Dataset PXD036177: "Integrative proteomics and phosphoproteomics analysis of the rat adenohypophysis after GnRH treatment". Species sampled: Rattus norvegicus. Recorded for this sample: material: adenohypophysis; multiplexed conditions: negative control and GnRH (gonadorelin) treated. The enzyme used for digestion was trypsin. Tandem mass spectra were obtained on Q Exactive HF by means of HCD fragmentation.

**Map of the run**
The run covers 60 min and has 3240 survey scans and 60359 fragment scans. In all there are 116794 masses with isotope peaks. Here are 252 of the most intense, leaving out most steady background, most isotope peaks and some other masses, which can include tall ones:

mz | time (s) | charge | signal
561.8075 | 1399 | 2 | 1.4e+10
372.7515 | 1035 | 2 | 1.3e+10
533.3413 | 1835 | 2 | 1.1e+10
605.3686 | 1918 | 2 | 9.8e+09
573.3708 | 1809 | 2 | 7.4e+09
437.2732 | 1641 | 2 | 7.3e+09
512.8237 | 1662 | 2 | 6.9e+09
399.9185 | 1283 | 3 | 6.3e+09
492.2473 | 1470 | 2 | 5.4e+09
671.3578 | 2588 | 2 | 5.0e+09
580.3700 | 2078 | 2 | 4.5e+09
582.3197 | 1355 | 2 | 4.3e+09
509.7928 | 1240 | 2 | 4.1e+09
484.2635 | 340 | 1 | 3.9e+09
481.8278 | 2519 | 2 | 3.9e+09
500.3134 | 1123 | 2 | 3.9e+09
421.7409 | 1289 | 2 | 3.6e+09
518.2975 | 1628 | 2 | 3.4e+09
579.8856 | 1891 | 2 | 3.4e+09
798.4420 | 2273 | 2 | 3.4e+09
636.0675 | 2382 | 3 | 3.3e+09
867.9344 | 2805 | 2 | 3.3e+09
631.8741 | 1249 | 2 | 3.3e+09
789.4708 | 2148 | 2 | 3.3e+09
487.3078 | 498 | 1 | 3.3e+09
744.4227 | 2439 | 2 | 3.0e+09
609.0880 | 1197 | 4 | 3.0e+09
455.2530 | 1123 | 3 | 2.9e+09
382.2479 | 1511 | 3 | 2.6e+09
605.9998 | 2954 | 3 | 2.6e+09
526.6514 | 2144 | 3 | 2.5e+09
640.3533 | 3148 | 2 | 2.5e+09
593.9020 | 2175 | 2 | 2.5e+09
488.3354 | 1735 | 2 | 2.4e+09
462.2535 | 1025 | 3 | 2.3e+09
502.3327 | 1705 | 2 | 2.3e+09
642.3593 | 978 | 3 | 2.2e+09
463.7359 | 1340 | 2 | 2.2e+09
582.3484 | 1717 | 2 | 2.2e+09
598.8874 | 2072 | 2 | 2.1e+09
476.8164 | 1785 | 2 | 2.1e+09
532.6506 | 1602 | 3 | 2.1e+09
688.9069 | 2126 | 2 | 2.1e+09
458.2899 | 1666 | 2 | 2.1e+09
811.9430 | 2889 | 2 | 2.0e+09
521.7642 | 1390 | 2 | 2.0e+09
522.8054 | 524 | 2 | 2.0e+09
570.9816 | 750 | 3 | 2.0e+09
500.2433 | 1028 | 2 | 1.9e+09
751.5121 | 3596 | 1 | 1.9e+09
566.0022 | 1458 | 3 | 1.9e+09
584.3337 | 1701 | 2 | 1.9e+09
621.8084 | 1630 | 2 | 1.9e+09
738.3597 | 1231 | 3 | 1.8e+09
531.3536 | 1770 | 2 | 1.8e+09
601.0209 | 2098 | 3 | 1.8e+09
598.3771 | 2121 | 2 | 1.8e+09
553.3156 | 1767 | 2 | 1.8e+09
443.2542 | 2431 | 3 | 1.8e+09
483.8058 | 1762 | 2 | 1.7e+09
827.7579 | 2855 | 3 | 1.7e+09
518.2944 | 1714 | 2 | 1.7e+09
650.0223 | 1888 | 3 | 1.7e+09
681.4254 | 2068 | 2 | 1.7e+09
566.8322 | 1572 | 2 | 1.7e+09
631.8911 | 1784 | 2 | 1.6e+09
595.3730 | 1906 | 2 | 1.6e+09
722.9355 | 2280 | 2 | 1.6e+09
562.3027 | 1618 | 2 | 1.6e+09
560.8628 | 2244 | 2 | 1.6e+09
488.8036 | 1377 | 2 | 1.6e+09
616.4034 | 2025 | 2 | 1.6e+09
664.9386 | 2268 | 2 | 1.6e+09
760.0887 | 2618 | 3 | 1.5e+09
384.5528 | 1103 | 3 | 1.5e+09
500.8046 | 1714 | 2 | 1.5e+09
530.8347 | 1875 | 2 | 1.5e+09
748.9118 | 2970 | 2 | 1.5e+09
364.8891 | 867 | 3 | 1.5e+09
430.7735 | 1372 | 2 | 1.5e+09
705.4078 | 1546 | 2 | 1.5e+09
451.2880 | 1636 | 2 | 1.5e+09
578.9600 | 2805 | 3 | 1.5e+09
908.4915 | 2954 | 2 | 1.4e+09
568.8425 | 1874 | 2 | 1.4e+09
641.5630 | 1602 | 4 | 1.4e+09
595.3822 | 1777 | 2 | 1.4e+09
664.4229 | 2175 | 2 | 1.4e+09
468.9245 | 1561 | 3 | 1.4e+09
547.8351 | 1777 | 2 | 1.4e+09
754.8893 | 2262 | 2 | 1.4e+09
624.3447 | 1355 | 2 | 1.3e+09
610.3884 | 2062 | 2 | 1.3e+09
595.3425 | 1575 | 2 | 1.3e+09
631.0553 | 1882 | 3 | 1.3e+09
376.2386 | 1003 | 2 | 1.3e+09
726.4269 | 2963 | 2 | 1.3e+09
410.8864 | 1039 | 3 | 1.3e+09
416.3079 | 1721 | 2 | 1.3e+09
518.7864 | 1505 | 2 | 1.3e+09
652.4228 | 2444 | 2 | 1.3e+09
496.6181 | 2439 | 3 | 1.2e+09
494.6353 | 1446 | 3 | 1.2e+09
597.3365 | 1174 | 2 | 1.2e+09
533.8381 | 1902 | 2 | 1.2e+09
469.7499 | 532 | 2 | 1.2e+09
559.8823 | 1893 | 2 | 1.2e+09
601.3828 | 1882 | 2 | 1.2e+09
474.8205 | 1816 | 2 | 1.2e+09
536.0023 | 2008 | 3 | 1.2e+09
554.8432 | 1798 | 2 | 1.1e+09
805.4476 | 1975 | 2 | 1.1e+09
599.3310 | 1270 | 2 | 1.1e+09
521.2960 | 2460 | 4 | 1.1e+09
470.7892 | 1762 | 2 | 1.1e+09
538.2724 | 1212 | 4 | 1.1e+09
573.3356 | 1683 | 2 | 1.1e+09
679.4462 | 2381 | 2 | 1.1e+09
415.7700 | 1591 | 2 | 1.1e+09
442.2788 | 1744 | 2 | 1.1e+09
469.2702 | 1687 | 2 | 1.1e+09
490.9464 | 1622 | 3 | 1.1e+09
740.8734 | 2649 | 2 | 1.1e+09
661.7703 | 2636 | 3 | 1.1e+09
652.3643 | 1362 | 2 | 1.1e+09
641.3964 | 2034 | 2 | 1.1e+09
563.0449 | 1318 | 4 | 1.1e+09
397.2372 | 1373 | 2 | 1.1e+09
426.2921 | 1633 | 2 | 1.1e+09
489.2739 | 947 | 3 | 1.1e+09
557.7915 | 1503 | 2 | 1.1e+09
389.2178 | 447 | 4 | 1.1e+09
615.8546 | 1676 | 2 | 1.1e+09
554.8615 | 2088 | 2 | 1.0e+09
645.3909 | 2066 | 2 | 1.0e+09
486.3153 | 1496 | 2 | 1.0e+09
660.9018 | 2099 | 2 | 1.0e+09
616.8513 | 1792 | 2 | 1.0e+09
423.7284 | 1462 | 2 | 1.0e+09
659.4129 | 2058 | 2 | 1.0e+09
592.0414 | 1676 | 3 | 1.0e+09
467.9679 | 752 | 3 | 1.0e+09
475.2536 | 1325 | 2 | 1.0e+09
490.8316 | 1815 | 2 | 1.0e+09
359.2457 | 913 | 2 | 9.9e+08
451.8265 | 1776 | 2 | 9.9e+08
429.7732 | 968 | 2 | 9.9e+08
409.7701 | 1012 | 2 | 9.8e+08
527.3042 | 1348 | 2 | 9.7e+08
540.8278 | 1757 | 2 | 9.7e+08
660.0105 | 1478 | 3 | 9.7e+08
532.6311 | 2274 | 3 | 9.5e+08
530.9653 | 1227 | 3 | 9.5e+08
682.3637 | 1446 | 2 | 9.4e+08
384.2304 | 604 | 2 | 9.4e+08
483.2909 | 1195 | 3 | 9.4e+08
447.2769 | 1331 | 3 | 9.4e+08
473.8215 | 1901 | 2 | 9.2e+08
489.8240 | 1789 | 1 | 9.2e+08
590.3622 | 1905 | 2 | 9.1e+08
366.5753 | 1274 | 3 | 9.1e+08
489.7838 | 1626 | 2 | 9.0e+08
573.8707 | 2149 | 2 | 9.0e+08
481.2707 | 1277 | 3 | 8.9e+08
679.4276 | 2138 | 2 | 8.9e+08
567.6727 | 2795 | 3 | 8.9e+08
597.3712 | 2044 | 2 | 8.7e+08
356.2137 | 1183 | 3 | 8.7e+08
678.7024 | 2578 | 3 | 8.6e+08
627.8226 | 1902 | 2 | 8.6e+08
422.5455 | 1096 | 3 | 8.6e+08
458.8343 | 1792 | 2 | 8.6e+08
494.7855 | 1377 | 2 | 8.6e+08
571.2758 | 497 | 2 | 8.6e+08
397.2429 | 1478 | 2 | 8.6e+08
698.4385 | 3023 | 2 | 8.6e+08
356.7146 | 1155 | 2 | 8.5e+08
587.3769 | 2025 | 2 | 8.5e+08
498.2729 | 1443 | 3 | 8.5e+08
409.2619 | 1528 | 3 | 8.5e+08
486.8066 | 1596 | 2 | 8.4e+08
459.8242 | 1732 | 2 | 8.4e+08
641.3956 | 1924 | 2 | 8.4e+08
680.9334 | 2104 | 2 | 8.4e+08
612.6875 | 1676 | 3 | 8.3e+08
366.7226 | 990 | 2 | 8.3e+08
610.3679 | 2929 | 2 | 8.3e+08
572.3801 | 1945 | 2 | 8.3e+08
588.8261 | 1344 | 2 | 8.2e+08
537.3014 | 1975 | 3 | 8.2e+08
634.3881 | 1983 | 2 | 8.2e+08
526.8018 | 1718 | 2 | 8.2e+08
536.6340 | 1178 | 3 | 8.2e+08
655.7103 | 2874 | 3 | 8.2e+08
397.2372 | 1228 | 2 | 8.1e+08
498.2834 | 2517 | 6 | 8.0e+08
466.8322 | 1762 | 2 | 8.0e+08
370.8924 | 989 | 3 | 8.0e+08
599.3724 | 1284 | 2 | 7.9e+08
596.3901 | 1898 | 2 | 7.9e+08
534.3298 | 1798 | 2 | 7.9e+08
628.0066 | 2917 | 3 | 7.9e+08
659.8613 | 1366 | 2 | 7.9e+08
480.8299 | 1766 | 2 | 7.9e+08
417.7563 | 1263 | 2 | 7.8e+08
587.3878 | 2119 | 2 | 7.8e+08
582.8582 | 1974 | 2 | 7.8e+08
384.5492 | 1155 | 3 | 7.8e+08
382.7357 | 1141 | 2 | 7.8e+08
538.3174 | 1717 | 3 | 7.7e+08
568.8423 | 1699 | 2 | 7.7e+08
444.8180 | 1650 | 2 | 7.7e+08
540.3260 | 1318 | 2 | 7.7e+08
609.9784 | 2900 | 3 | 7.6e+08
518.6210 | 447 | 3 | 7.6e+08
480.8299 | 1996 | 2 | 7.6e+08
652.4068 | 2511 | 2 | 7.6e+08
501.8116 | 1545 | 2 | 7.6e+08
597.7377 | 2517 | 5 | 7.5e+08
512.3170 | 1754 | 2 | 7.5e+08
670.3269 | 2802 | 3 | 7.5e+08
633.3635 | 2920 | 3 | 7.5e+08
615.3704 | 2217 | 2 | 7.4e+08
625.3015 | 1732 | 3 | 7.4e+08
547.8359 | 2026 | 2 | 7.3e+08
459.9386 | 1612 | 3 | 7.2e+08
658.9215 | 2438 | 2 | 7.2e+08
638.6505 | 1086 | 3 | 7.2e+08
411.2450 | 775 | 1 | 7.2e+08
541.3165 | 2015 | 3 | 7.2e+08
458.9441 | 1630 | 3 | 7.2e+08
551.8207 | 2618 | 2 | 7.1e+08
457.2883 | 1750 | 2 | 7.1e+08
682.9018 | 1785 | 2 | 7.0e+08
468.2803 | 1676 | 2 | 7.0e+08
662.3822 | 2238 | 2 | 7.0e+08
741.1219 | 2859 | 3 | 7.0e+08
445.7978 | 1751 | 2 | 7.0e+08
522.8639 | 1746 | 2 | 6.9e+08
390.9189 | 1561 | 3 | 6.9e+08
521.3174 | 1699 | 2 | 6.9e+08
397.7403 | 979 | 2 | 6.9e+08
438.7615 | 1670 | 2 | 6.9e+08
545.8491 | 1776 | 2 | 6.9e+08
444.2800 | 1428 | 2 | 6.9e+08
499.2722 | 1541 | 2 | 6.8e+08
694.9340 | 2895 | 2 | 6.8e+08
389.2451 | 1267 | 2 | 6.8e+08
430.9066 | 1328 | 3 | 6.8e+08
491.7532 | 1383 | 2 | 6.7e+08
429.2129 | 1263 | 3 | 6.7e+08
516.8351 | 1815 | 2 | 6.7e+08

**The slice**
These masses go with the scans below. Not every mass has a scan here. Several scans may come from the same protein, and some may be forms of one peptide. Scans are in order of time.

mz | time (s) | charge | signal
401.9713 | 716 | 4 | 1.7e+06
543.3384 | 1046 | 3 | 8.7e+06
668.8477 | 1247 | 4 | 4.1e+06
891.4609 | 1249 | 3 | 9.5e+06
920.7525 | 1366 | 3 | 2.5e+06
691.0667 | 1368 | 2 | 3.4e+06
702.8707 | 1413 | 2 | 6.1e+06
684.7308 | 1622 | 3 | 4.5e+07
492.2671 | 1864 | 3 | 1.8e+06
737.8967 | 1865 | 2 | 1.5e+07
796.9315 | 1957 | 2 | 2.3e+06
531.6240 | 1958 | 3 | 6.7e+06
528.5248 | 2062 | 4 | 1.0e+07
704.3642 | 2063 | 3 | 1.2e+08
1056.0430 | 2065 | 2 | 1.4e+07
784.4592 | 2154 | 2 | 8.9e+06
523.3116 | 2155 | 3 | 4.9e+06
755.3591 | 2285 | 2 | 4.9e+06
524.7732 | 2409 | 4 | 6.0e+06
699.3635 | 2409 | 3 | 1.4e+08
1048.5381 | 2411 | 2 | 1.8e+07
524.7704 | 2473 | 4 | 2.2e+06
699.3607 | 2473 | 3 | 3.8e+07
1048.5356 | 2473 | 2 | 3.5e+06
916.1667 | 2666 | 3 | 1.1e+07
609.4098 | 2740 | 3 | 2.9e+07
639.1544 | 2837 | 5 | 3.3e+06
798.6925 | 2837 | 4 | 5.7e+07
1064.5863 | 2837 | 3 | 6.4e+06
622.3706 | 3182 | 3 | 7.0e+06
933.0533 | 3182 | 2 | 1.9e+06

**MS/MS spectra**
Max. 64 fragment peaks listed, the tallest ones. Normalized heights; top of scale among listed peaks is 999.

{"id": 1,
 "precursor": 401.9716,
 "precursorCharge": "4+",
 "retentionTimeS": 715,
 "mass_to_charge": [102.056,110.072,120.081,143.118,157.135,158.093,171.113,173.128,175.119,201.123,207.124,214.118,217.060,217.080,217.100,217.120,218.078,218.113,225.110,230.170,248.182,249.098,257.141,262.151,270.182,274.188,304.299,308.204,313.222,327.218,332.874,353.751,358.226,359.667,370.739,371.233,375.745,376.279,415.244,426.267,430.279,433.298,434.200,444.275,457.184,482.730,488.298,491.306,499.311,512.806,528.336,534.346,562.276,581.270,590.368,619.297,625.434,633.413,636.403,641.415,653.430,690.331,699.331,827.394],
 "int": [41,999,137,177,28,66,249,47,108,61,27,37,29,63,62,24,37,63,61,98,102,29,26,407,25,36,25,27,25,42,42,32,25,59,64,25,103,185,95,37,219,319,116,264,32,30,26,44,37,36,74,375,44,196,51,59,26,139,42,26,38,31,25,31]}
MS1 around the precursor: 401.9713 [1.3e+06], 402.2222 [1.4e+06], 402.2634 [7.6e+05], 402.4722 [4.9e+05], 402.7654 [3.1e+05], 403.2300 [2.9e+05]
What each peak is: y1 +R at 175.119, y2 +S at 262.151, y4 +GD at 434.200, y5 +F at 581.270, y6(2+) +H at 359.667, b4 at 653.430, b4(2+) at 327.218, b5(2+) +P at 375.745, b6(2+) +H at 444.275, b7(2+) +H at 512.806, y1-NH3 at 158.093, b2-NH3 at 426.267, b4-NH3 at 636.403, a4 at 625.434, int HFGD at 457.184, Imm-H at 110.072, Imm-F at 120.081, tag ion at 230.170
First choice: [+229.1629]-RGPLPHHFGDSR
Reliability: fairly confident, 95%
Not ruled out: none

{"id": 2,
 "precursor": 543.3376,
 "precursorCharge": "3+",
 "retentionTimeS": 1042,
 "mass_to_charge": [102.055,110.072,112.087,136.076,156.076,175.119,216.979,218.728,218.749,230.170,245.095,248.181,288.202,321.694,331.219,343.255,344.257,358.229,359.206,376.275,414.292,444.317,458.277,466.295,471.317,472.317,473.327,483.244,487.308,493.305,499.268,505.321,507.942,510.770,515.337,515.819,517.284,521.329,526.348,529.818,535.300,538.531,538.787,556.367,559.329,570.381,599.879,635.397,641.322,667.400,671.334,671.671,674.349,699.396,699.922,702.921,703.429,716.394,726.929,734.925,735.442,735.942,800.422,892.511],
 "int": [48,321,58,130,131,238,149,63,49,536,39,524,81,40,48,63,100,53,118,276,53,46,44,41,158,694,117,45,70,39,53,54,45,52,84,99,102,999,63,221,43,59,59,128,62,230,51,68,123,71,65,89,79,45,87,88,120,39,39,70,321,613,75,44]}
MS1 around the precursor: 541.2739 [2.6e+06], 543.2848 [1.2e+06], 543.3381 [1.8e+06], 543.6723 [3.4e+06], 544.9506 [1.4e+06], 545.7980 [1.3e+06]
What each peak is: y1 +K[+229.1629] at 376.275, y2 +P at 473.327, y3 +P at 570.381, y6(2+) +PSK[+229.1629] at 556.367, y7(2+) +S at 599.879, y8(2+) +A at 635.397, b1 +[+229.1629]-E at 359.206, b3 +AS at 517.284, b6(2+) +PSK[+229.1629] at 529.818, b3-H2O at 499.268, a1 at 331.219, Imm-E at 102.055, tag ion at 230.170
First choice: [+229.1629]-EASPSK[+229.1629]PPK[+229.1629]
Reliability: confident, 99%
Not ruled out: none

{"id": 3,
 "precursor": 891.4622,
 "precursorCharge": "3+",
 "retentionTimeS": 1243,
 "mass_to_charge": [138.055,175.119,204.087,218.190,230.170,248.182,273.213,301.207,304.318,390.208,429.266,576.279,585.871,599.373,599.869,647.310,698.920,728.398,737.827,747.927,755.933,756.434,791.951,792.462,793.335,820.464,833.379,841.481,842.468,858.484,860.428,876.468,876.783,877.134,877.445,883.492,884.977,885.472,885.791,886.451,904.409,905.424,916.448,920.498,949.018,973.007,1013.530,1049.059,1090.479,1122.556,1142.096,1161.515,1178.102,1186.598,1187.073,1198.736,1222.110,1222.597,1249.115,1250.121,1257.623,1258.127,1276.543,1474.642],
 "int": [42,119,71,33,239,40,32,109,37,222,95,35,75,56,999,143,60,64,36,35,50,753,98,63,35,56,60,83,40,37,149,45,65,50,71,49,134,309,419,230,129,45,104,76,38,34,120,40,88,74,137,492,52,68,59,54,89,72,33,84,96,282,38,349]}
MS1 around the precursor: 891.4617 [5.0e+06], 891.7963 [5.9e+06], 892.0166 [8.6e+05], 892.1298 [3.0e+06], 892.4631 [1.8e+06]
What each peak is: y1 +R at 175.119, y4 +AGS at 390.208, y6 +GE at 576.279, y7 +A at 647.310, y9 +GE at 833.379, y10 +A at 904.409, y12 +GE at 1090.479, y13 +A at 1161.515, y14 +D at 1276.543, y16 +PT at 1474.642, y16(2+) at 737.827, y17(2+) +K[+229.1629] at 916.448, y18(2+) +L at 973.007, y21(2+) +GNQ at 1122.556, y22(2+) +Q at 1186.598, b1 +[+229.1629]-A at 301.207, b2 +Q at 429.266, b5 +GNQ at 728.398, b6 +L at 841.481, b7 +K[+229.1629] at 1198.736, b7(2+) at 599.869, b9(2+) +PT at 698.920, b10(2+) +D at 756.434, b11(2+) +A at 791.951, b12(2+) +G at 820.464, b13(2+) +E at 884.977, b14(2+) +A at 920.498, b15(2+) +G at 949.018, b16(2+) +E at 1013.530, b17(2+) +A at 1049.059, b19(2+) +GE at 1142.096, b10-NH3(2+) at 747.927, b13-NH3(2+) at 876.468, a1 at 273.213, precursor-H2O(3+) at 885.472, precursor-NH3(3+) at 885.791, tag ion at 230.170
First choice: [+229.1629]-AQGNQLK[+229.1629]PTDAGEAGEAGEAGSR
Reliability: confident, 99%
Not ruled out: none

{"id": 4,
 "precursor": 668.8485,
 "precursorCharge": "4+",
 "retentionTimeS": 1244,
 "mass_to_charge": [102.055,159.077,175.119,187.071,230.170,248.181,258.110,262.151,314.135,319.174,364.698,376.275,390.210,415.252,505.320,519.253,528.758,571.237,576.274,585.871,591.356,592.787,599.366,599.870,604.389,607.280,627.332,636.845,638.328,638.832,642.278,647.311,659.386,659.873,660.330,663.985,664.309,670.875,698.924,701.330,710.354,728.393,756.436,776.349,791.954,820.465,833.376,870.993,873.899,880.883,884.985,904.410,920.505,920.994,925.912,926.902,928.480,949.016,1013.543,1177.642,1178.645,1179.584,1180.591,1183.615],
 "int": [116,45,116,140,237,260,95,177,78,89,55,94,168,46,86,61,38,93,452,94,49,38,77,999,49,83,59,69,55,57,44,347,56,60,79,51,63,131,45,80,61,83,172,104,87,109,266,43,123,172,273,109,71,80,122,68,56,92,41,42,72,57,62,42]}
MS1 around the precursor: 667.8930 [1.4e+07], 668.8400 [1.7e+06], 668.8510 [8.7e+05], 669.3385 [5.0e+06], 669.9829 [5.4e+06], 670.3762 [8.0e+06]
Same neutral mass as scan 3, in a different charge state and at about the same time. The peaks in common include that scan's b15(2+), b16(2+), y1, y4, y6, y7, y9 and y10.
What each peak is: y1 +R at 175.119, y2 +S at 262.151, y3 +G at 319.174, y4 +A at 390.210, y5 +E at 519.253, y6 +G at 576.274, y7 +A at 647.311, y8 +E at 776.349, y9 +G at 833.376, y10 +A at 904.410, b5 at 728.393, b7(2+) +LK[+229.1629] at 599.870, b9(2+) +PT at 698.924, b10(2+) +D at 756.436, b11(2+) +A at 791.954, b12(2+) +G at 820.465, b13(2+) +E at 884.985, b14(2+) +A at 920.505, b15(2+) +G at 949.016, b16(2+) +E at 1013.543, b7-NH3(2+) at 591.356, int DA-CO at 159.077, int DA at 187.071, int AGE at 258.110, int PTD at 314.135, int PTDAGE at 571.237, Imm-E at 102.055, tag ion at 230.170
First choice: [+229.1629]-AQGNQLK[+229.1629]PTDAGEAGEAGEAGSR
Reliability: confident, 99%
Not ruled out: none

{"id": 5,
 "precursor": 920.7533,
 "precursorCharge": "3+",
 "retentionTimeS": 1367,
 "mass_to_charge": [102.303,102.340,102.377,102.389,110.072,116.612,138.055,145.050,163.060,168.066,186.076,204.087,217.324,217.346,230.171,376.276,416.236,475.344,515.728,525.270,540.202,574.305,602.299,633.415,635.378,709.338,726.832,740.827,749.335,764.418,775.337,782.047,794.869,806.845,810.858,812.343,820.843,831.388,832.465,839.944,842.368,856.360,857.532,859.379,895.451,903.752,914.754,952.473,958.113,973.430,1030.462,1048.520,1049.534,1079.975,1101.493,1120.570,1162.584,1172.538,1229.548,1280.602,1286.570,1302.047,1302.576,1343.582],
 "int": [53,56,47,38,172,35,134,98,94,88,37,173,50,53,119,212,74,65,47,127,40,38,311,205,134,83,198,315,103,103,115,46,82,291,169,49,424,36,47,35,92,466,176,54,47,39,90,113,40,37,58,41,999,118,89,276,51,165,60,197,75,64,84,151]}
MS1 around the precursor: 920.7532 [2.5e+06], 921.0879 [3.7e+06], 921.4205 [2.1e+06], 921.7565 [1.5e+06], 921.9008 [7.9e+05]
What each peak is: y1 +K[+229.1629] at 376.276, y2 +V at 475.344, y3 +C[+57.0215] at 635.378, y4 +E at 764.418, y5 +M at 895.451, y6 +G at 952.473, y7 +P at 1049.534, y7(2+) at 525.270, y8 +A at 1120.570, y9 +C[+57.0215] at 1280.602, y10(2+) +H at 709.338, y13(2+) +GGG at 794.869, y20(2+) at 1079.975, b2 +[+229.1629]-GE at 416.236, b4 +GE at 602.299, b6 +PC[+57.0215] at 859.379, b8 +GG at 973.430, b9 +G at 1030.462, b10 +A at 1101.493, b11 +A at 1172.538, b12 +G at 1229.548, b13 +G at 1286.570, b14 +G at 1343.582, b15(2+) +H at 740.827, b16(2+) +C[+57.0215] at 820.843, b17(2+) +A at 856.360, a4 at 574.305, a6 at 831.388, precursor-H2O(3+) at 914.754, Imm-H at 110.072, tag ion at 230.171
First choice: [+229.1629]-GEGEPC[+57.0215]GGGAAGGGHC[+57.0215]APGMEC[+57.0215]VK[+229.1629]
Reliability: confident, 99%
Not ruled out: none

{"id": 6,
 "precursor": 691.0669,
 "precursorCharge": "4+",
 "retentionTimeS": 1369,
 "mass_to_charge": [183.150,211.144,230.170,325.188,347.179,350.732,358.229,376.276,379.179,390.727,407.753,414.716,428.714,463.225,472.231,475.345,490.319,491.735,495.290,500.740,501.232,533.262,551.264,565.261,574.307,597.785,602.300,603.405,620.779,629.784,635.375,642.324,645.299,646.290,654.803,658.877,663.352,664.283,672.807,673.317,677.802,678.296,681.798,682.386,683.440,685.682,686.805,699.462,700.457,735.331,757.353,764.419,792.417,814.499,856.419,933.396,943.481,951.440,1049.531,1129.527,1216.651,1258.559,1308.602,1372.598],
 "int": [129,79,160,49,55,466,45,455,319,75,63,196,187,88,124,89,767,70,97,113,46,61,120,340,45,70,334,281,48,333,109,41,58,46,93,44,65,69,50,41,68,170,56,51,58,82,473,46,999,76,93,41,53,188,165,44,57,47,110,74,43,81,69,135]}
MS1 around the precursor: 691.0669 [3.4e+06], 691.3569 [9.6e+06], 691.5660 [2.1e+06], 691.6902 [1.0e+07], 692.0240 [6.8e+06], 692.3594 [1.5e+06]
What each peak is: y1 +K[+229.1629] at 376.276, y2 +V at 475.345, y3 +C[+57.0215] at 635.375, y4 +E at 764.419, y7 +PGM at 1049.531, y18(2+) at 951.440, b4 at 602.300, b19(2+) at 933.396, y12-H2O(2+) at 757.353, a4 at 574.307, tag ion at 230.170
First choice: [+229.1629]-GEGEPC[+57.0215]GGGAAGGGHC[+57.0215]APGMEC[+57.0215]VK[+229.1629] isolated at M+1
Reliability: fairly confident, 90%
Not ruled out: none

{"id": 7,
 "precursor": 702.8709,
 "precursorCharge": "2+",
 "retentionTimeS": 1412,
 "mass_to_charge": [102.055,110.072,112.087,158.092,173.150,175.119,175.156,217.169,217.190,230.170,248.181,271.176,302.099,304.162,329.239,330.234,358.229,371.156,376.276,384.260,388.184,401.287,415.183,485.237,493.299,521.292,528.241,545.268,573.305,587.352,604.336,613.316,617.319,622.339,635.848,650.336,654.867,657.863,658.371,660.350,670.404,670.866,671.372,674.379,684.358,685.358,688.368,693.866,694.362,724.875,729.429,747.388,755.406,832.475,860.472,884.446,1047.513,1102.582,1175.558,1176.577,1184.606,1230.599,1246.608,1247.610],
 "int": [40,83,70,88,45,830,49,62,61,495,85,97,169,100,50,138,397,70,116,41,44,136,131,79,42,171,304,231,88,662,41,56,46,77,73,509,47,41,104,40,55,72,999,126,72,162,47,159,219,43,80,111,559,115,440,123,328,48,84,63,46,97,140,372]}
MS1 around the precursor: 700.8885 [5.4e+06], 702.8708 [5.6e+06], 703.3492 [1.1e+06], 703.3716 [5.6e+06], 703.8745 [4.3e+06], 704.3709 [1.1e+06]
What each peak is: y1 +R at 175.119, y2 +E at 304.162, y5 +PGS at 545.268, y7 +PI at 755.406, y8 +E at 884.446, y9 +Y at 1047.513, b1 +[+229.1629]-Q at 358.229, b2 +Y at 521.292, b3 +E at 650.336, b4 +P at 747.388, b5 +I at 860.472, y1-NH3 at 158.092, y5-NH3 at 528.241, a1 at 330.234, a2 at 493.299, a3 at 622.339, a5 at 832.475, precursor-H2O(2+) at 693.866, precursor-NH3(2+) at 694.362, int PGSE at 371.156, Imm-E at 102.055, Imm-R-NH3 at 112.087, tag ion at 230.170
First choice: [+229.1629]-QYEPIPGSER
Reliability: confident, 99%
Not ruled out: none

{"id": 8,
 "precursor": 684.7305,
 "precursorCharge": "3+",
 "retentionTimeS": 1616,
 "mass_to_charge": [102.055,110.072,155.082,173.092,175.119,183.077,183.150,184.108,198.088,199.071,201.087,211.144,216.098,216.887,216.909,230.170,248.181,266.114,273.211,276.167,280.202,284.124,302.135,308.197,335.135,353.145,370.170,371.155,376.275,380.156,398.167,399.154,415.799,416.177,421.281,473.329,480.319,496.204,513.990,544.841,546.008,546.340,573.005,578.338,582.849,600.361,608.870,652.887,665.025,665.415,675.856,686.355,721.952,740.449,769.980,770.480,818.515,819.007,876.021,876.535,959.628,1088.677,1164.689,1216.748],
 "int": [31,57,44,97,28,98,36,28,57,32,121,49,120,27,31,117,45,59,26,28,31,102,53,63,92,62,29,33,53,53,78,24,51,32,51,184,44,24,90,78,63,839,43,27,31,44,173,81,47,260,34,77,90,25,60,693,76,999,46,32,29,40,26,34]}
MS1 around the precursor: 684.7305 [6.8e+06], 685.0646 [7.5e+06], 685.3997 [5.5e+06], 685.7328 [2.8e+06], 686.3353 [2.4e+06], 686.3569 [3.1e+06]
What each peak is: y1 +K[+229.1629] at 376.275, y2 +P at 473.329, y3(2+) +K[+229.1629] at 415.799, y4 +E at 959.628, y4(2+) at 480.319, y5 +E at 1088.677, y5(2+) at 544.841, y6 +Q at 1216.748, y6(2+) at 608.870, y7(2+) +I at 665.415, y8(2+) +I at 721.952, y9(2+) +P at 770.480, y10(2+) +P at 819.007, y11(2+) +N at 876.021, b2 +EA at 201.087, b3 +T at 302.135, b4 +N at 416.177, y6-NH3(2+) at 600.361, b2-H2O at 183.077, b3-H2O at 284.124, b4-H2O at 398.167, b4-NH3 at 399.154, b5-NH3 at 496.204, a1 at 102.055, a2 at 173.092, int PI-CO at 183.150, int TN-H2O at 198.088, int PI at 211.144, int TN at 216.098, int PPI at 308.197, int PPII at 421.281, tag ion at 230.170
First choice: EATNPPIIQEEK[+229.1629]PK[+229.1629]
Reliability: confident, 99%
Not ruled out: none

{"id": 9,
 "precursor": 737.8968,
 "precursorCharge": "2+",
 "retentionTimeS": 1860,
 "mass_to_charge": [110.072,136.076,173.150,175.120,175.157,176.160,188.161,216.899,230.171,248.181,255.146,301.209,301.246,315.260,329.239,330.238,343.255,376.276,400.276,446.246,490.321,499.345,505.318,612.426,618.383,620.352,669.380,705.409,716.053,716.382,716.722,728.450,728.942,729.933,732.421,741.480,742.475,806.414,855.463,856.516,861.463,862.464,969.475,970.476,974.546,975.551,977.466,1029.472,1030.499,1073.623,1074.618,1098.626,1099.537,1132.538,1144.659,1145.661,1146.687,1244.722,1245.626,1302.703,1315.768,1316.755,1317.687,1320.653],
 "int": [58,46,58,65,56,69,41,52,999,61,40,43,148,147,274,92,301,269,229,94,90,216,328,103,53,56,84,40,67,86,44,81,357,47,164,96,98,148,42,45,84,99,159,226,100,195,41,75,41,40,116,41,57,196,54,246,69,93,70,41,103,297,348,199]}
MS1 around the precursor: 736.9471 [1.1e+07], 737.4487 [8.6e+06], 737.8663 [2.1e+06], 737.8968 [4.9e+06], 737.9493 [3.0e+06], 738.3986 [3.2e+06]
What each peak is: y1 +K[+229.1629] at 376.276, y2 +E at 505.318, y3 +D at 620.352, y5 +GE at 806.414, y6 +Y at 969.475, y7 +Y at 1132.538, b1 +[+229.1629]-L at 343.255, b3 +YY at 669.380, b6 +GED at 970.476, a1 at 315.260, Imm-Y at 136.076, tag ion at 230.171
First choice: [+229.1629]-LYYGEDEK[+229.1629]
Reliability: confident, 99%
Not ruled out: none
Likely also present: [+229.1629]-VAVLENQNK[+229.1629] (2+, m/z 736.95): b2 at 400.276, y2 at 490.321, b3 at 499.345, b4 at 612.426, y3 at 618.383, y4 at 732.421, y5 at 861.463, y6 at 974.546, y7 at 1073.623, y8 at 1144.659

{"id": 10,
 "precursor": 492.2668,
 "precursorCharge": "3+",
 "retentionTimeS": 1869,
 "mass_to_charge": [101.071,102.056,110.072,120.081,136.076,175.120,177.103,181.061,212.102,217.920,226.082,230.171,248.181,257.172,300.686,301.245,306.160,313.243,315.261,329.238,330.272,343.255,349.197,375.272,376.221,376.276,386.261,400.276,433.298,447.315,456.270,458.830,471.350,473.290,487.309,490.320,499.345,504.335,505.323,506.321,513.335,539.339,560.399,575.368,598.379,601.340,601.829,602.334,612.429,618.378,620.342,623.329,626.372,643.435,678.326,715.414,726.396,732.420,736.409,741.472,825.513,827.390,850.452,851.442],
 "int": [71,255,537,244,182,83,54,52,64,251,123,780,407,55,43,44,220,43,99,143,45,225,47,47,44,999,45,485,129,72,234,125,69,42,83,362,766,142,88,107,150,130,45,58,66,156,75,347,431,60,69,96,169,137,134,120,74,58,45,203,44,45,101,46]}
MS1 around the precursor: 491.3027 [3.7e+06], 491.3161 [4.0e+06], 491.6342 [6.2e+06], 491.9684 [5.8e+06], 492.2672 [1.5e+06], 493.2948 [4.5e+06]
The same neutral mass as scan 9, in a different charge state and at about the same time. Shared peaks include scan 9's b1, y1, y2 and y3.
What each peak is: y1 +K[+229.1629] at 376.276, y2 +E at 505.323, y3 +D at 620.342, b1 +[+229.1629]-L at 343.255, b2 +Y at 506.321, b4 +YG at 726.396, y2-H2O at 487.309, y3-H2O at 602.334, a1 at 315.261, Imm-E at 102.056, Imm-Y at 136.076, tag ion at 230.171
First choice: [+229.1629]-LYYGEDEK[+229.1629]
Reliability: confident, 99%
Not ruled out: none

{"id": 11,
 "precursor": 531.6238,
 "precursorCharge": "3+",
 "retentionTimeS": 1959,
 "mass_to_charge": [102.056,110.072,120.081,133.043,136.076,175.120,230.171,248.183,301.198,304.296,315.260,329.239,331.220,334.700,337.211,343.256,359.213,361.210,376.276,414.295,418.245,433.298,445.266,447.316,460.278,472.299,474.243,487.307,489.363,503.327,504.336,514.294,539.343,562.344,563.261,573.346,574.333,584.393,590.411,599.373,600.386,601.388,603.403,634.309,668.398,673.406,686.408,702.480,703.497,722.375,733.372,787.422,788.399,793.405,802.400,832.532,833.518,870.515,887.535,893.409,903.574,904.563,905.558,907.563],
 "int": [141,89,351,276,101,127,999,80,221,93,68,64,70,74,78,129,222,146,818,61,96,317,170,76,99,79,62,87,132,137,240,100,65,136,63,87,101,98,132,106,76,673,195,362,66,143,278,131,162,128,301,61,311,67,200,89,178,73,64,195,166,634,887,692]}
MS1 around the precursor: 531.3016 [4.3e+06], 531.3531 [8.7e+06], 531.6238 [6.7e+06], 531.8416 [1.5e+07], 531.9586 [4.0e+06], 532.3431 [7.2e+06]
What each peak is: y1 +K[+229.1629] at 376.276, y2 +Q at 504.336, y3 +P at 601.388, y3(2+) at 301.198, b1 +[+229.1629]-M at 361.210, b3 +DS at 563.261, b4 +A at 634.309, b5 +V at 733.372, b6 +C[+57.0215] at 893.409, y2-NH3 at 487.307, Imm-C(cam) at 133.043, tag ion at 230.171
First choice: [+229.1629]-MDSAVC[+57.0215]VPQK[+229.1629]
Reliability: confident, 99%
Not ruled out: none

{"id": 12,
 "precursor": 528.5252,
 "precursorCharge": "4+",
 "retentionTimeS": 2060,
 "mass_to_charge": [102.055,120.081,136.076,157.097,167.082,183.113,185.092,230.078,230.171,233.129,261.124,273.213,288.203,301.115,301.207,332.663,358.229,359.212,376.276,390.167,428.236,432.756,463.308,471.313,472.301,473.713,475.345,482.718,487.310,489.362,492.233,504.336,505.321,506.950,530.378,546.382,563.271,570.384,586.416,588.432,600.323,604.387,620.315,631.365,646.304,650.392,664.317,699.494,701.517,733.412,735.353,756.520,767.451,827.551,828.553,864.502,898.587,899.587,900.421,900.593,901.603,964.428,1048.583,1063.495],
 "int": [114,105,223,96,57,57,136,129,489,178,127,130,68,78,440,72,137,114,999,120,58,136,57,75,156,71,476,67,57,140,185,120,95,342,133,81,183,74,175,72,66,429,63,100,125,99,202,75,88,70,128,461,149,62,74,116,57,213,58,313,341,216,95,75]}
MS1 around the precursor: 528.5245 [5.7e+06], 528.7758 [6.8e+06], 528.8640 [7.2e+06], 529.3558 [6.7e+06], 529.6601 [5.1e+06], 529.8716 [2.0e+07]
What each peak is: y1 +K[+229.1629] at 376.276, y2 +V at 475.345, y3 +E at 604.387, y4 +Y at 767.451, y5 +P at 864.502, y5(2+) at 432.756, y7 +PS at 1048.583, b2 +[+229.1629]-M[+15.9949]D at 492.233, b3 +A at 563.271, b4 +T at 664.317, b5 +A at 735.353, b7 +ND at 964.428, b8 +V at 1063.495, b2-CH4SO at 428.236, b4-CH4SO at 600.323, b4-H2O at 646.304, b7-CH4SO at 900.421, int AND at 301.115, int PYE at 390.167, Imm-E at 102.055, Imm-Y at 136.076, tag ion at 230.171
First choice: [+229.1629]-M[+15.9949]DATANDVPSPYEVK[+229.1629]
Reliability: confident, 99%
Not ruled out: none

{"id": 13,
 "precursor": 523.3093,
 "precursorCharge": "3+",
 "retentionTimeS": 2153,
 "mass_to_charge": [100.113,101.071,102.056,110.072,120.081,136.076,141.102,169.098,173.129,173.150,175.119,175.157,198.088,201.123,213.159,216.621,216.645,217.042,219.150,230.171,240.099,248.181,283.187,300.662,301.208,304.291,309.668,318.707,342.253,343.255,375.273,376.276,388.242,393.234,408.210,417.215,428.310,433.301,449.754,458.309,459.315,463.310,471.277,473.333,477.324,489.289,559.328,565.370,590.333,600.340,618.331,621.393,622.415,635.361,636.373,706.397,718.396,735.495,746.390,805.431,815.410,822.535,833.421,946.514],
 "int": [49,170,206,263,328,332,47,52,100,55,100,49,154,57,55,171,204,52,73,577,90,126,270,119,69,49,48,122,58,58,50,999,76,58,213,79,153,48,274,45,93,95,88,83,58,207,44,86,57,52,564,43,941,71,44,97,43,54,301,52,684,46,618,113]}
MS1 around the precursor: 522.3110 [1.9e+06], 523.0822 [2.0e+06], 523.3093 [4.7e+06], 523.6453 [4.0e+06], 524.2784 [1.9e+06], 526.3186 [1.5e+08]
What each peak is: y1 +K[+229.1629] at 376.276, y3 +VF at 622.415, y4 +I at 735.495, y5 +S at 822.535, b1 +[+229.1629]-A at 301.208, b2 +S at 388.242, b3 +T at 489.289, b4 +E at 618.331, b5 +Q at 746.390, b6 +S at 833.421, b7 +I at 946.514, b3-H2O at 471.277, b6-H2O at 815.410, a4 at 590.333, a5 at 718.396, a6 at 805.431, int SI-CO at 173.129, int SI at 201.123, int IV at 213.159, Imm-Q at 101.071, Imm-E at 102.056, Imm-F at 120.081, tag ion at 230.171
First choice: [+229.1629]-ASTEQSIVFK[+229.1629]
Reliability: confident, 99%
Not ruled out: none

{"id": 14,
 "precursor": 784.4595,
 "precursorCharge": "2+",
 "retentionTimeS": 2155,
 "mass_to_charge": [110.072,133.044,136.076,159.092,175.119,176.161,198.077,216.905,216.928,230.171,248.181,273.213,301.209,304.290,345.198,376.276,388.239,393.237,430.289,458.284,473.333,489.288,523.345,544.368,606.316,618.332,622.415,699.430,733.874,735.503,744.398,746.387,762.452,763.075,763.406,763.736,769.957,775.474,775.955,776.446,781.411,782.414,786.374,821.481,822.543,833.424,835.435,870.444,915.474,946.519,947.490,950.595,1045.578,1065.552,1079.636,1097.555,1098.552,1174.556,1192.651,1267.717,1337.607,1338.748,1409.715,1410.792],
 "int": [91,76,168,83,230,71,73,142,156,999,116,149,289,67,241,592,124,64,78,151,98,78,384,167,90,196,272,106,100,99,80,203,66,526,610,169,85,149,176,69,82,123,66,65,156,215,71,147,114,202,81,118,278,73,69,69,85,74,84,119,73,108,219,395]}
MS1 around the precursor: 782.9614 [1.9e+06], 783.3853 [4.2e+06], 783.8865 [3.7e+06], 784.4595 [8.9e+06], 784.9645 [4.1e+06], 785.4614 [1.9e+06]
The same neutral mass as scan 13, in a different charge state and at about the same time. The peaks in common include scan 13's b4, b5, b6, b7, y1, y3, y4 and y5.
What each peak is: y1 +K[+229.1629] at 376.276, y2 +F at 523.345, y3 +V at 622.415, y4 +I at 735.503, y5 +S at 822.543, y6 +Q at 950.595, y7 +E at 1079.636, y9 +ST at 1267.717, b1 +[+229.1629]-A at 301.209, b2 +S at 388.239, b3 +T at 489.288, b4 +E at 618.332, b5 +Q at 746.387, b6 +S at 833.424, b7 +I at 946.519, b8 +V at 1045.578, b9 +F at 1192.651, a1 at 273.213, precursor-NH3(2+) at 775.955, tag ion at 230.171
First choice: [+229.1629]-ASTEQSIVFK[+229.1629]
Reliability: confident, 99%
Not ruled out: none

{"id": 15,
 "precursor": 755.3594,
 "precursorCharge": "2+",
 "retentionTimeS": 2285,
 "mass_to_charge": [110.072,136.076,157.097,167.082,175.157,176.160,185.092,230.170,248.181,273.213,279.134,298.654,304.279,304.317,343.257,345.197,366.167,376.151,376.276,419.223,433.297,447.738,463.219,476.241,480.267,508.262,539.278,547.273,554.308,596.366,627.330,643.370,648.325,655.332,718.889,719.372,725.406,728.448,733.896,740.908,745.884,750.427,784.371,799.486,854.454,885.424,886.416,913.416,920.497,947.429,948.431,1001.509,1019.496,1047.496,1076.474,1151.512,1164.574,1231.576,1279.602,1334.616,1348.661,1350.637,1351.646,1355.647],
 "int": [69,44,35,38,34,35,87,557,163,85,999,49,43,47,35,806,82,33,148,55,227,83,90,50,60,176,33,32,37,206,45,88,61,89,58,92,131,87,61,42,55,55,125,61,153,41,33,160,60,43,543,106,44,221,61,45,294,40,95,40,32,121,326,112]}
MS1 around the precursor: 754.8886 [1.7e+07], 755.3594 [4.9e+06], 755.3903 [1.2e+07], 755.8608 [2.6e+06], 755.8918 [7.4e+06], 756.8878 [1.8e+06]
What each peak is: y2 +PY at 279.134, y3 +S at 366.167, y4 +P at 463.219, b2 +[+229.1629]-MD at 476.241, b3 +A at 547.273, b4 +T at 648.325, b5 +A at 719.372, b7 +ND at 948.431, b8 +V at 1047.496, b10 +PS at 1231.576, Imm-Y at 136.076, tag ion at 230.170
First choice: [+229.1629]-MDATANDVPSPY
Reliability: confident, 98%
Not ruled out: none

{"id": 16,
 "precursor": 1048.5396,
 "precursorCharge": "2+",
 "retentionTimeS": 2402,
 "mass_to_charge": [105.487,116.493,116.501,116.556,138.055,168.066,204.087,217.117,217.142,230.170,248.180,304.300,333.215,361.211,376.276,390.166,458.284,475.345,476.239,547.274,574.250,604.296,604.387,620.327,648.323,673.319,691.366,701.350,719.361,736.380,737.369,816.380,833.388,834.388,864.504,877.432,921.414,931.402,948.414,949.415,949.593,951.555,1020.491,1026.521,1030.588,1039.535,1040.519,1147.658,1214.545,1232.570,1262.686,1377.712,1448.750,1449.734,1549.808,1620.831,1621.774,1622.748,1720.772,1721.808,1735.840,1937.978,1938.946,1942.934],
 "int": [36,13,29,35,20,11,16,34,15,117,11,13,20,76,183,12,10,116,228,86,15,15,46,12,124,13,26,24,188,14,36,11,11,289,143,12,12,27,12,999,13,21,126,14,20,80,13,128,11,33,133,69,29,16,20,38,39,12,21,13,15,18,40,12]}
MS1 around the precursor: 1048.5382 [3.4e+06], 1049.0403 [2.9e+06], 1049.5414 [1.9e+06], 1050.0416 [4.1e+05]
Relative to scan 12, this peptide measures about 15.01 Da lighter. The peaks in common include scan 12's y1, y2, y3 and y5. Shifted by that mass: scan 12's b7 to 949.415.
What each peak is: y1 +K[+229.1629] at 376.276, y2 +V at 475.345, y3 +E at 604.387, y5 +PY at 864.504, y8 +VPS at 1147.658, y9 +D at 1262.686, y10 +N[+0.9840] at 1377.712, y11 +A at 1448.750, y12 +T at 1549.808, y13 +A at 1620.831, b1 +[+229.1629]-M at 361.211, b2 +D at 476.239, b3 +A at 547.274, b4 +T at 648.323, b5 +A at 719.361, b6 +N[+0.9840] at 834.388, b7 +D at 949.415, b10 +VPS at 1232.570, y7-H2O at 1030.588, b5-H2O at 701.350, b6-H2O at 816.380, b7-H2O at 931.402, a1 at 333.215, a4 at 620.327, a5 at 691.366, a7 at 921.414, precursor-H2O(2+) at 1039.535, int PYE at 390.166, int PSPYE at 574.250, int PSPYEV at 673.319, tag ion at 230.170
First choice: [+229.1629]-MDATAN[+0.9840]DVPSPYEVK[+229.1629]
Reliability: confident, 99%
Not ruled out: none

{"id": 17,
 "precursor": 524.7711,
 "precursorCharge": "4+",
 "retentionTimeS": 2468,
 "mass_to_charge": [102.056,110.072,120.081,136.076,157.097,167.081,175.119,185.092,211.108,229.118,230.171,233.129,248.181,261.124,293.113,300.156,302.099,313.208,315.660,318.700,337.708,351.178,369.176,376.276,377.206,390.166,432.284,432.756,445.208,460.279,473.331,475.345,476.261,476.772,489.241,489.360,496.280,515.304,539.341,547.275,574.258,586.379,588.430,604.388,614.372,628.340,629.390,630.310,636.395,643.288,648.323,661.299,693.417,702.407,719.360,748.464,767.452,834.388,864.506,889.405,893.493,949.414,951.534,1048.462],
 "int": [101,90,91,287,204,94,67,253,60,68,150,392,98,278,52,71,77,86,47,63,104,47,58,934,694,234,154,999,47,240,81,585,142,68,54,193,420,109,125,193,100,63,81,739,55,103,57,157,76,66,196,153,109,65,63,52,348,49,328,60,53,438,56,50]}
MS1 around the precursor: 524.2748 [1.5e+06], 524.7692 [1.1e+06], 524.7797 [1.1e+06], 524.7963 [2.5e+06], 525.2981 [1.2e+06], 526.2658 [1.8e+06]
The same neutral mass as scan 16, in a different charge state. Shared peaks include that scan's b4, b5, b6, b7, y1, y2, y3 and y5.
What each peak is: y1 +K[+229.1629] at 376.276, y2 +V at 475.345, y3 +E at 604.388, y4 +Y at 767.452, y5 +P at 864.506, y5(2+) at 432.756, y6 +S at 951.534, b3 +[+229.1629]-MDA at 547.275, b4 +T at 648.323, b5 +A at 719.360, b6 +N[+0.9840] at 834.388, b7 +D at 949.414, y3-H2O at 586.379, b4-H2O at 630.310, int PS-CO at 157.097, int PS-H2O at 167.081, int PS at 185.092, int EV-H2O at 211.108, int EV at 229.118, int PY-CO at 233.129, int PY at 261.124, int YE at 293.113, int AN[+0.9840]D at 302.099, int PYE at 390.166, int PSPY at 445.208, Imm-E at 102.056, Imm-Y at 136.076, tag ion at 230.171
First choice: [+229.1629]-MDATAN[+0.9840]DVPSPYEVK[+229.1629]
Reliability: confident, 99%
Not ruled out: none

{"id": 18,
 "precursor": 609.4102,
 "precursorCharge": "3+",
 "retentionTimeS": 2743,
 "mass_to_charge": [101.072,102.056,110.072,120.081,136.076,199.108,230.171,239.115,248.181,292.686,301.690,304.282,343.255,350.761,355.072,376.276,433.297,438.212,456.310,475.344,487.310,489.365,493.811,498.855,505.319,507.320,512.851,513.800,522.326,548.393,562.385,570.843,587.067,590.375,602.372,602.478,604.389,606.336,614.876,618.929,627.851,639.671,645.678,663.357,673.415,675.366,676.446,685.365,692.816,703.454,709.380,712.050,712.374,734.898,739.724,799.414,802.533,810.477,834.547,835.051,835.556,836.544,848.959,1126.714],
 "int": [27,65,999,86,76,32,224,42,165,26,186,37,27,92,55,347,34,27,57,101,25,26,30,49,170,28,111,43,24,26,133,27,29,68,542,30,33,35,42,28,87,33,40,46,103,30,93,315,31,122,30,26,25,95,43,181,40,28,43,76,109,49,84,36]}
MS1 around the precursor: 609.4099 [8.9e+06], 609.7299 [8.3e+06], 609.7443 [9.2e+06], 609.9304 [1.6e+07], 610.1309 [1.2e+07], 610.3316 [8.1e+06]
What each peak is: y1 +K[+229.1629] at 376.276, y2 +V at 475.344, y3 +D at 590.375, y4 +L at 703.454, y5 +V at 802.533, y8 +PNL at 1126.714, b1 +[+229.1629]-L at 343.255, b2(2+) +K[+229.1629] at 350.761, b4(2+) +PN at 456.310, b5(2+) +L at 512.851, b6(2+) +V at 562.385, b7(2+) +L at 618.929, b8(2+) +D at 676.446, tag ion at 230.171
First choice: [+229.1629]-LK[+229.1629]PNLVLDVK[+229.1629]
Reliability: confident, 99%
Not ruled out: none

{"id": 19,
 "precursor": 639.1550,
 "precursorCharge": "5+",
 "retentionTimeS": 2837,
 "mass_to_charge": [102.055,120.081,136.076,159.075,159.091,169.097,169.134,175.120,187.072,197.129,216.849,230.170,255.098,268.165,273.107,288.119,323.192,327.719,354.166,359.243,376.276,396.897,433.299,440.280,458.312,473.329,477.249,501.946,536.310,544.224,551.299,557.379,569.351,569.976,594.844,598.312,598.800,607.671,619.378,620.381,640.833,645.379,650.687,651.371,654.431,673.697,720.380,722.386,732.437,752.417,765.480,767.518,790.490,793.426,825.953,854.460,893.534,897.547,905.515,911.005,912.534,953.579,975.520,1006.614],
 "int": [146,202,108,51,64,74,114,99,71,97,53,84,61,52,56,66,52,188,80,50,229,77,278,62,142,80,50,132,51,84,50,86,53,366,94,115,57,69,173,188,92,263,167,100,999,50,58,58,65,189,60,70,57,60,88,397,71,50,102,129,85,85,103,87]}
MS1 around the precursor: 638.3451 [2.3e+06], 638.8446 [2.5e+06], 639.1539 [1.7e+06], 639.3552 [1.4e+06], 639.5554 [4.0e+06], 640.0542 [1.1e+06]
What each peak is: y1 +R at 175.120, y3 +AI at 359.243, y4 +V at 458.312, y5 +V at 557.379, y6 +P at 654.431, y6(2+) at 327.719, y7 +I at 767.518, y9 +GE at 953.579, b6(2+) at 594.844, b6(3+) at 396.897, b9(2+) +LSD at 752.417, b9(3+) at 501.946, b10(2+) +F at 825.953, b11(2+) +G at 854.460, b11(3+) at 569.976, b12(2+) +L at 911.005, b12(3+) at 607.671, b13(2+) +E at 975.520, b13(3+) at 650.687, int TG at 159.075, int PV-CO at 169.134, int GE at 187.072, int PV at 197.129, int TGE at 288.119, Imm-E at 102.055, Imm-F at 120.081, tag ion at 230.170
First choice: [+229.1629]-K[+229.1629]TFSHELSDFGLESTTGEIPVVAIR
Reliability: confident, 99%
Not ruled out: none

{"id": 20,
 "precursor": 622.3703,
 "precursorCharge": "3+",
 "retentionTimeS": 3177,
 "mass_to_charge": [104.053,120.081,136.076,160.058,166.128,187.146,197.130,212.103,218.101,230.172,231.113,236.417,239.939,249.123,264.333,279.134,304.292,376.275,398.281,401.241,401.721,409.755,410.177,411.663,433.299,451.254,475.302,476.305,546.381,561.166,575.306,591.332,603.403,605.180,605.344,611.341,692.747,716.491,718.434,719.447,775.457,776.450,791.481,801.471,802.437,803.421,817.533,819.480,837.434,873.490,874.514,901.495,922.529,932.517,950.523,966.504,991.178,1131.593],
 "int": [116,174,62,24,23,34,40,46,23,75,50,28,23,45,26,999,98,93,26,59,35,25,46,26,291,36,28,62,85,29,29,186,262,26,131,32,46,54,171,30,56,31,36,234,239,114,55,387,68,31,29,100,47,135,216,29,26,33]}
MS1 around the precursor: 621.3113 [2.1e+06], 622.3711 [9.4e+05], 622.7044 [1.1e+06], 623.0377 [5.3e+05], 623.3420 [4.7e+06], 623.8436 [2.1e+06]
What each peak is: y1 +K[+229.1629] at 376.275, y2 +G at 433.299, y3 +L at 546.381, y4 +G at 603.403, y5 +I at 716.491, y6 +T at 817.533, b2 +[+229.1629]-VF at 476.305, b3 +D at 591.332, b5 +PN at 802.437, b6 +V at 901.495, b8-H2O at 1131.593, Imm-F at 120.081, tag ion at 230.172
First choice: [+229.1629]-VFDPNVFTIGLGK[+229.1629]
Reliability: confident, 99%
Not ruled out: none

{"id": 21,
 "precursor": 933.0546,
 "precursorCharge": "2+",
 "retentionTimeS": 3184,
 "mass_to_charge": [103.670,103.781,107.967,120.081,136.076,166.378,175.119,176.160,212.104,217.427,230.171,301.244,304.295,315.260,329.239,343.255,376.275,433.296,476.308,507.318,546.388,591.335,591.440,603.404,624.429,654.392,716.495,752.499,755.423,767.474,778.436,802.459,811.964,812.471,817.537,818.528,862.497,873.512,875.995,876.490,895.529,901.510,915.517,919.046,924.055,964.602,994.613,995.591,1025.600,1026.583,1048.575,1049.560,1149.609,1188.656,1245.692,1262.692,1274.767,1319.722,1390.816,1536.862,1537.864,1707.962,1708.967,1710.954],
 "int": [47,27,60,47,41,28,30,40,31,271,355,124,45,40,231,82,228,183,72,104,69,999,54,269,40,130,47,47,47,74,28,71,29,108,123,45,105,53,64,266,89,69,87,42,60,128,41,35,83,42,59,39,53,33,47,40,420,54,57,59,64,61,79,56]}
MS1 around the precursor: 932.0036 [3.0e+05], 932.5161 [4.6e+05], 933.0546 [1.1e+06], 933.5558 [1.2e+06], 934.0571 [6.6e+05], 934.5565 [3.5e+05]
Same neutral mass as scan 20, at another charge and at about the same time. Shared peaks include scan 20's b3, b6, y1, y2, y3, y4, y5 and y6.
What each peak is: y1 +K[+229.1629] at 376.275, y2 +G at 433.296, y3 +L at 546.388, y4 +G at 603.404, y5 +I at 716.495, y6 +T at 817.537, y7 +F at 964.602, y10 +PNV at 1274.767, y12 +FD at 1536.862, b1 +[+229.1629]-V at 329.239, b2 +F at 476.308, b3 +D at 591.335, b6 +PNV at 901.510, b7 +F at 1048.575, b8 +T at 1149.609, b9 +I at 1262.692, b10 +G at 1319.722, b9-NH3 at 1245.692, a1 at 301.244, precursor-H2O(2+) at 924.055, int PN at 212.104, Imm-F at 120.081, tag ion at 230.171, y12 M+1 at 1537.864
First choice: [+229.1629]-VFDPNVFTIGLGK[+229.1629]
Reliability: confident, 99%
Not ruled out: none

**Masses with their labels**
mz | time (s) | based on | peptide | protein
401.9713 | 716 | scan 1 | [+229.1629]-RGPLPHHFGDSR | Crybg1
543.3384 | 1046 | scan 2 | [+229.1629]-EASPSK[+229.1629]PPK[+229.1629] | Crybg1
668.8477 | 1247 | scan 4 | [+229.1629]-AQGNQLK[+229.1629]PTDAGEAGEAGEAGSR | Crybg1
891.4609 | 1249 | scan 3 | [+229.1629]-AQGNQLK[+229.1629]PTDAGEAGEAGEAGSR | Crybg1
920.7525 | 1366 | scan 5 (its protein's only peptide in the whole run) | [+229.1629]-GEGEPC[+57.0215]GGGAAGGGHC[+57.0215]APGMEC[+57.0215]VK[+229.1629] | Igfbp7 (rests on one peptide)
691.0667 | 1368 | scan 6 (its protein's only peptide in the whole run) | [+229.1629]-GEGEPC[+57.0215]GGGAAGGGHC[+57.0215]APGMEC[+57.0215]VK[+229.1629] isolated at M+1 | Igfbp7 (rests on one peptide)
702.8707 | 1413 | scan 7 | [+229.1629]-QYEPIPGSER | C8a
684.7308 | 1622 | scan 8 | EATNPPIIQEEK[+229.1629]PK[+229.1629] | Pdia3
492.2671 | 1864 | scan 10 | [+229.1629]-LYYGEDEK[+229.1629] | C8a
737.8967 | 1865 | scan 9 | [+229.1629]-LYYGEDEK[+229.1629] | C8a
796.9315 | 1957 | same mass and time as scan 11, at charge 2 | [+229.1629]-MDSAVC[+57.0215]VPQK[+229.1629] | Crybg1
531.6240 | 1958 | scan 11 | [+229.1629]-MDSAVC[+57.0215]VPQK[+229.1629] | Crybg1
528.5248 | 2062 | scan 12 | [+229.1629]-M[+15.9949]DATANDVPSPYEVK[+229.1629] | Pdia3
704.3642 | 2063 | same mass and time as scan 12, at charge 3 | [+229.1629]-M[+15.9949]DATANDVPSPYEVK[+229.1629] | Pdia3
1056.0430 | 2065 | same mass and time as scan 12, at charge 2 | [+229.1629]-M[+15.9949]DATANDVPSPYEVK[+229.1629] | Pdia3
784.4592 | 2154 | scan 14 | [+229.1629]-ASTEQSIVFK[+229.1629] | Crybg1
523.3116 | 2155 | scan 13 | [+229.1629]-ASTEQSIVFK[+229.1629] | Crybg1
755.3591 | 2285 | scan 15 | [+229.1629]-MDATANDVPSPY | Pdia3
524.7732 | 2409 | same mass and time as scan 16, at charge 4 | [+229.1629]-MDATAN[+0.9840]DVPSPYEVK[+229.1629] | Pdia3
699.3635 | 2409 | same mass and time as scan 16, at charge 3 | [+229.1629]-MDATAN[+0.9840]DVPSPYEVK[+229.1629] | Pdia3
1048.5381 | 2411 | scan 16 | [+229.1629]-MDATAN[+0.9840]DVPSPYEVK[+229.1629] | Pdia3
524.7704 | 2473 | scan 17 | [+229.1629]-MDATAN[+0.9840]DVPSPYEVK[+229.1629] | Pdia3
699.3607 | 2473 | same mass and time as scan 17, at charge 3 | [+229.1629]-MDATAN[+0.9840]DVPSPYEVK[+229.1629] | Pdia3
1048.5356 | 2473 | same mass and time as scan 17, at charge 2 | [+229.1629]-MDATAN[+0.9840]DVPSPYEVK[+229.1629] | Pdia3
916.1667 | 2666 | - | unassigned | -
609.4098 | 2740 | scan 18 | [+229.1629]-LK[+229.1629]PNLVLDVK[+229.1629] | Crybg1
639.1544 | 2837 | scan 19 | [+229.1629]-K[+229.1629]TFSHELSDFGLESTTGEIPVVAIR | Pdia3
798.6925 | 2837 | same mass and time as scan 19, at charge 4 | [+229.1629]-K[+229.1629]TFSHELSDFGLESTTGEIPVVAIR | Pdia3
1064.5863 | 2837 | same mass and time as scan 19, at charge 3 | [+229.1629]-K[+229.1629]TFSHELSDFGLESTTGEIPVVAIR | Pdia3
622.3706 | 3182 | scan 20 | [+229.1629]-VFDPNVFTIGLGK[+229.1629] | Crybg1
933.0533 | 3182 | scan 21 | [+229.1629]-VFDPNVFTIGLGK[+229.1629] | Crybg1

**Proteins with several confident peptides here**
- Scans 1, 2, 3, 4, 11, 13, 14, 18, 20 and 21: 7 peptides of Crystallin beta-gamma domain containing 1 (Crybg1, D3ZD79). These scans cover residues 13-21, 159-181, 549-560, 1070-1079, 1106-1118, 1147-1156 and 2042-2051 of its 2080 residues.
- Scans 7, 9 and 10: 2 peptides of Complement C8 alpha chain (C8a, D3ZWD6). These scans cover residues 142-151 and 197-204 of its 587 residues.
- Scans 8, 12, 15, 16, 17 and 19: 4 peptides of Protein disulfide-isomerase A3 (Pdia3, P11598). These scans cover residues 305-329, 434-448 and 483-496 of its 505 residues.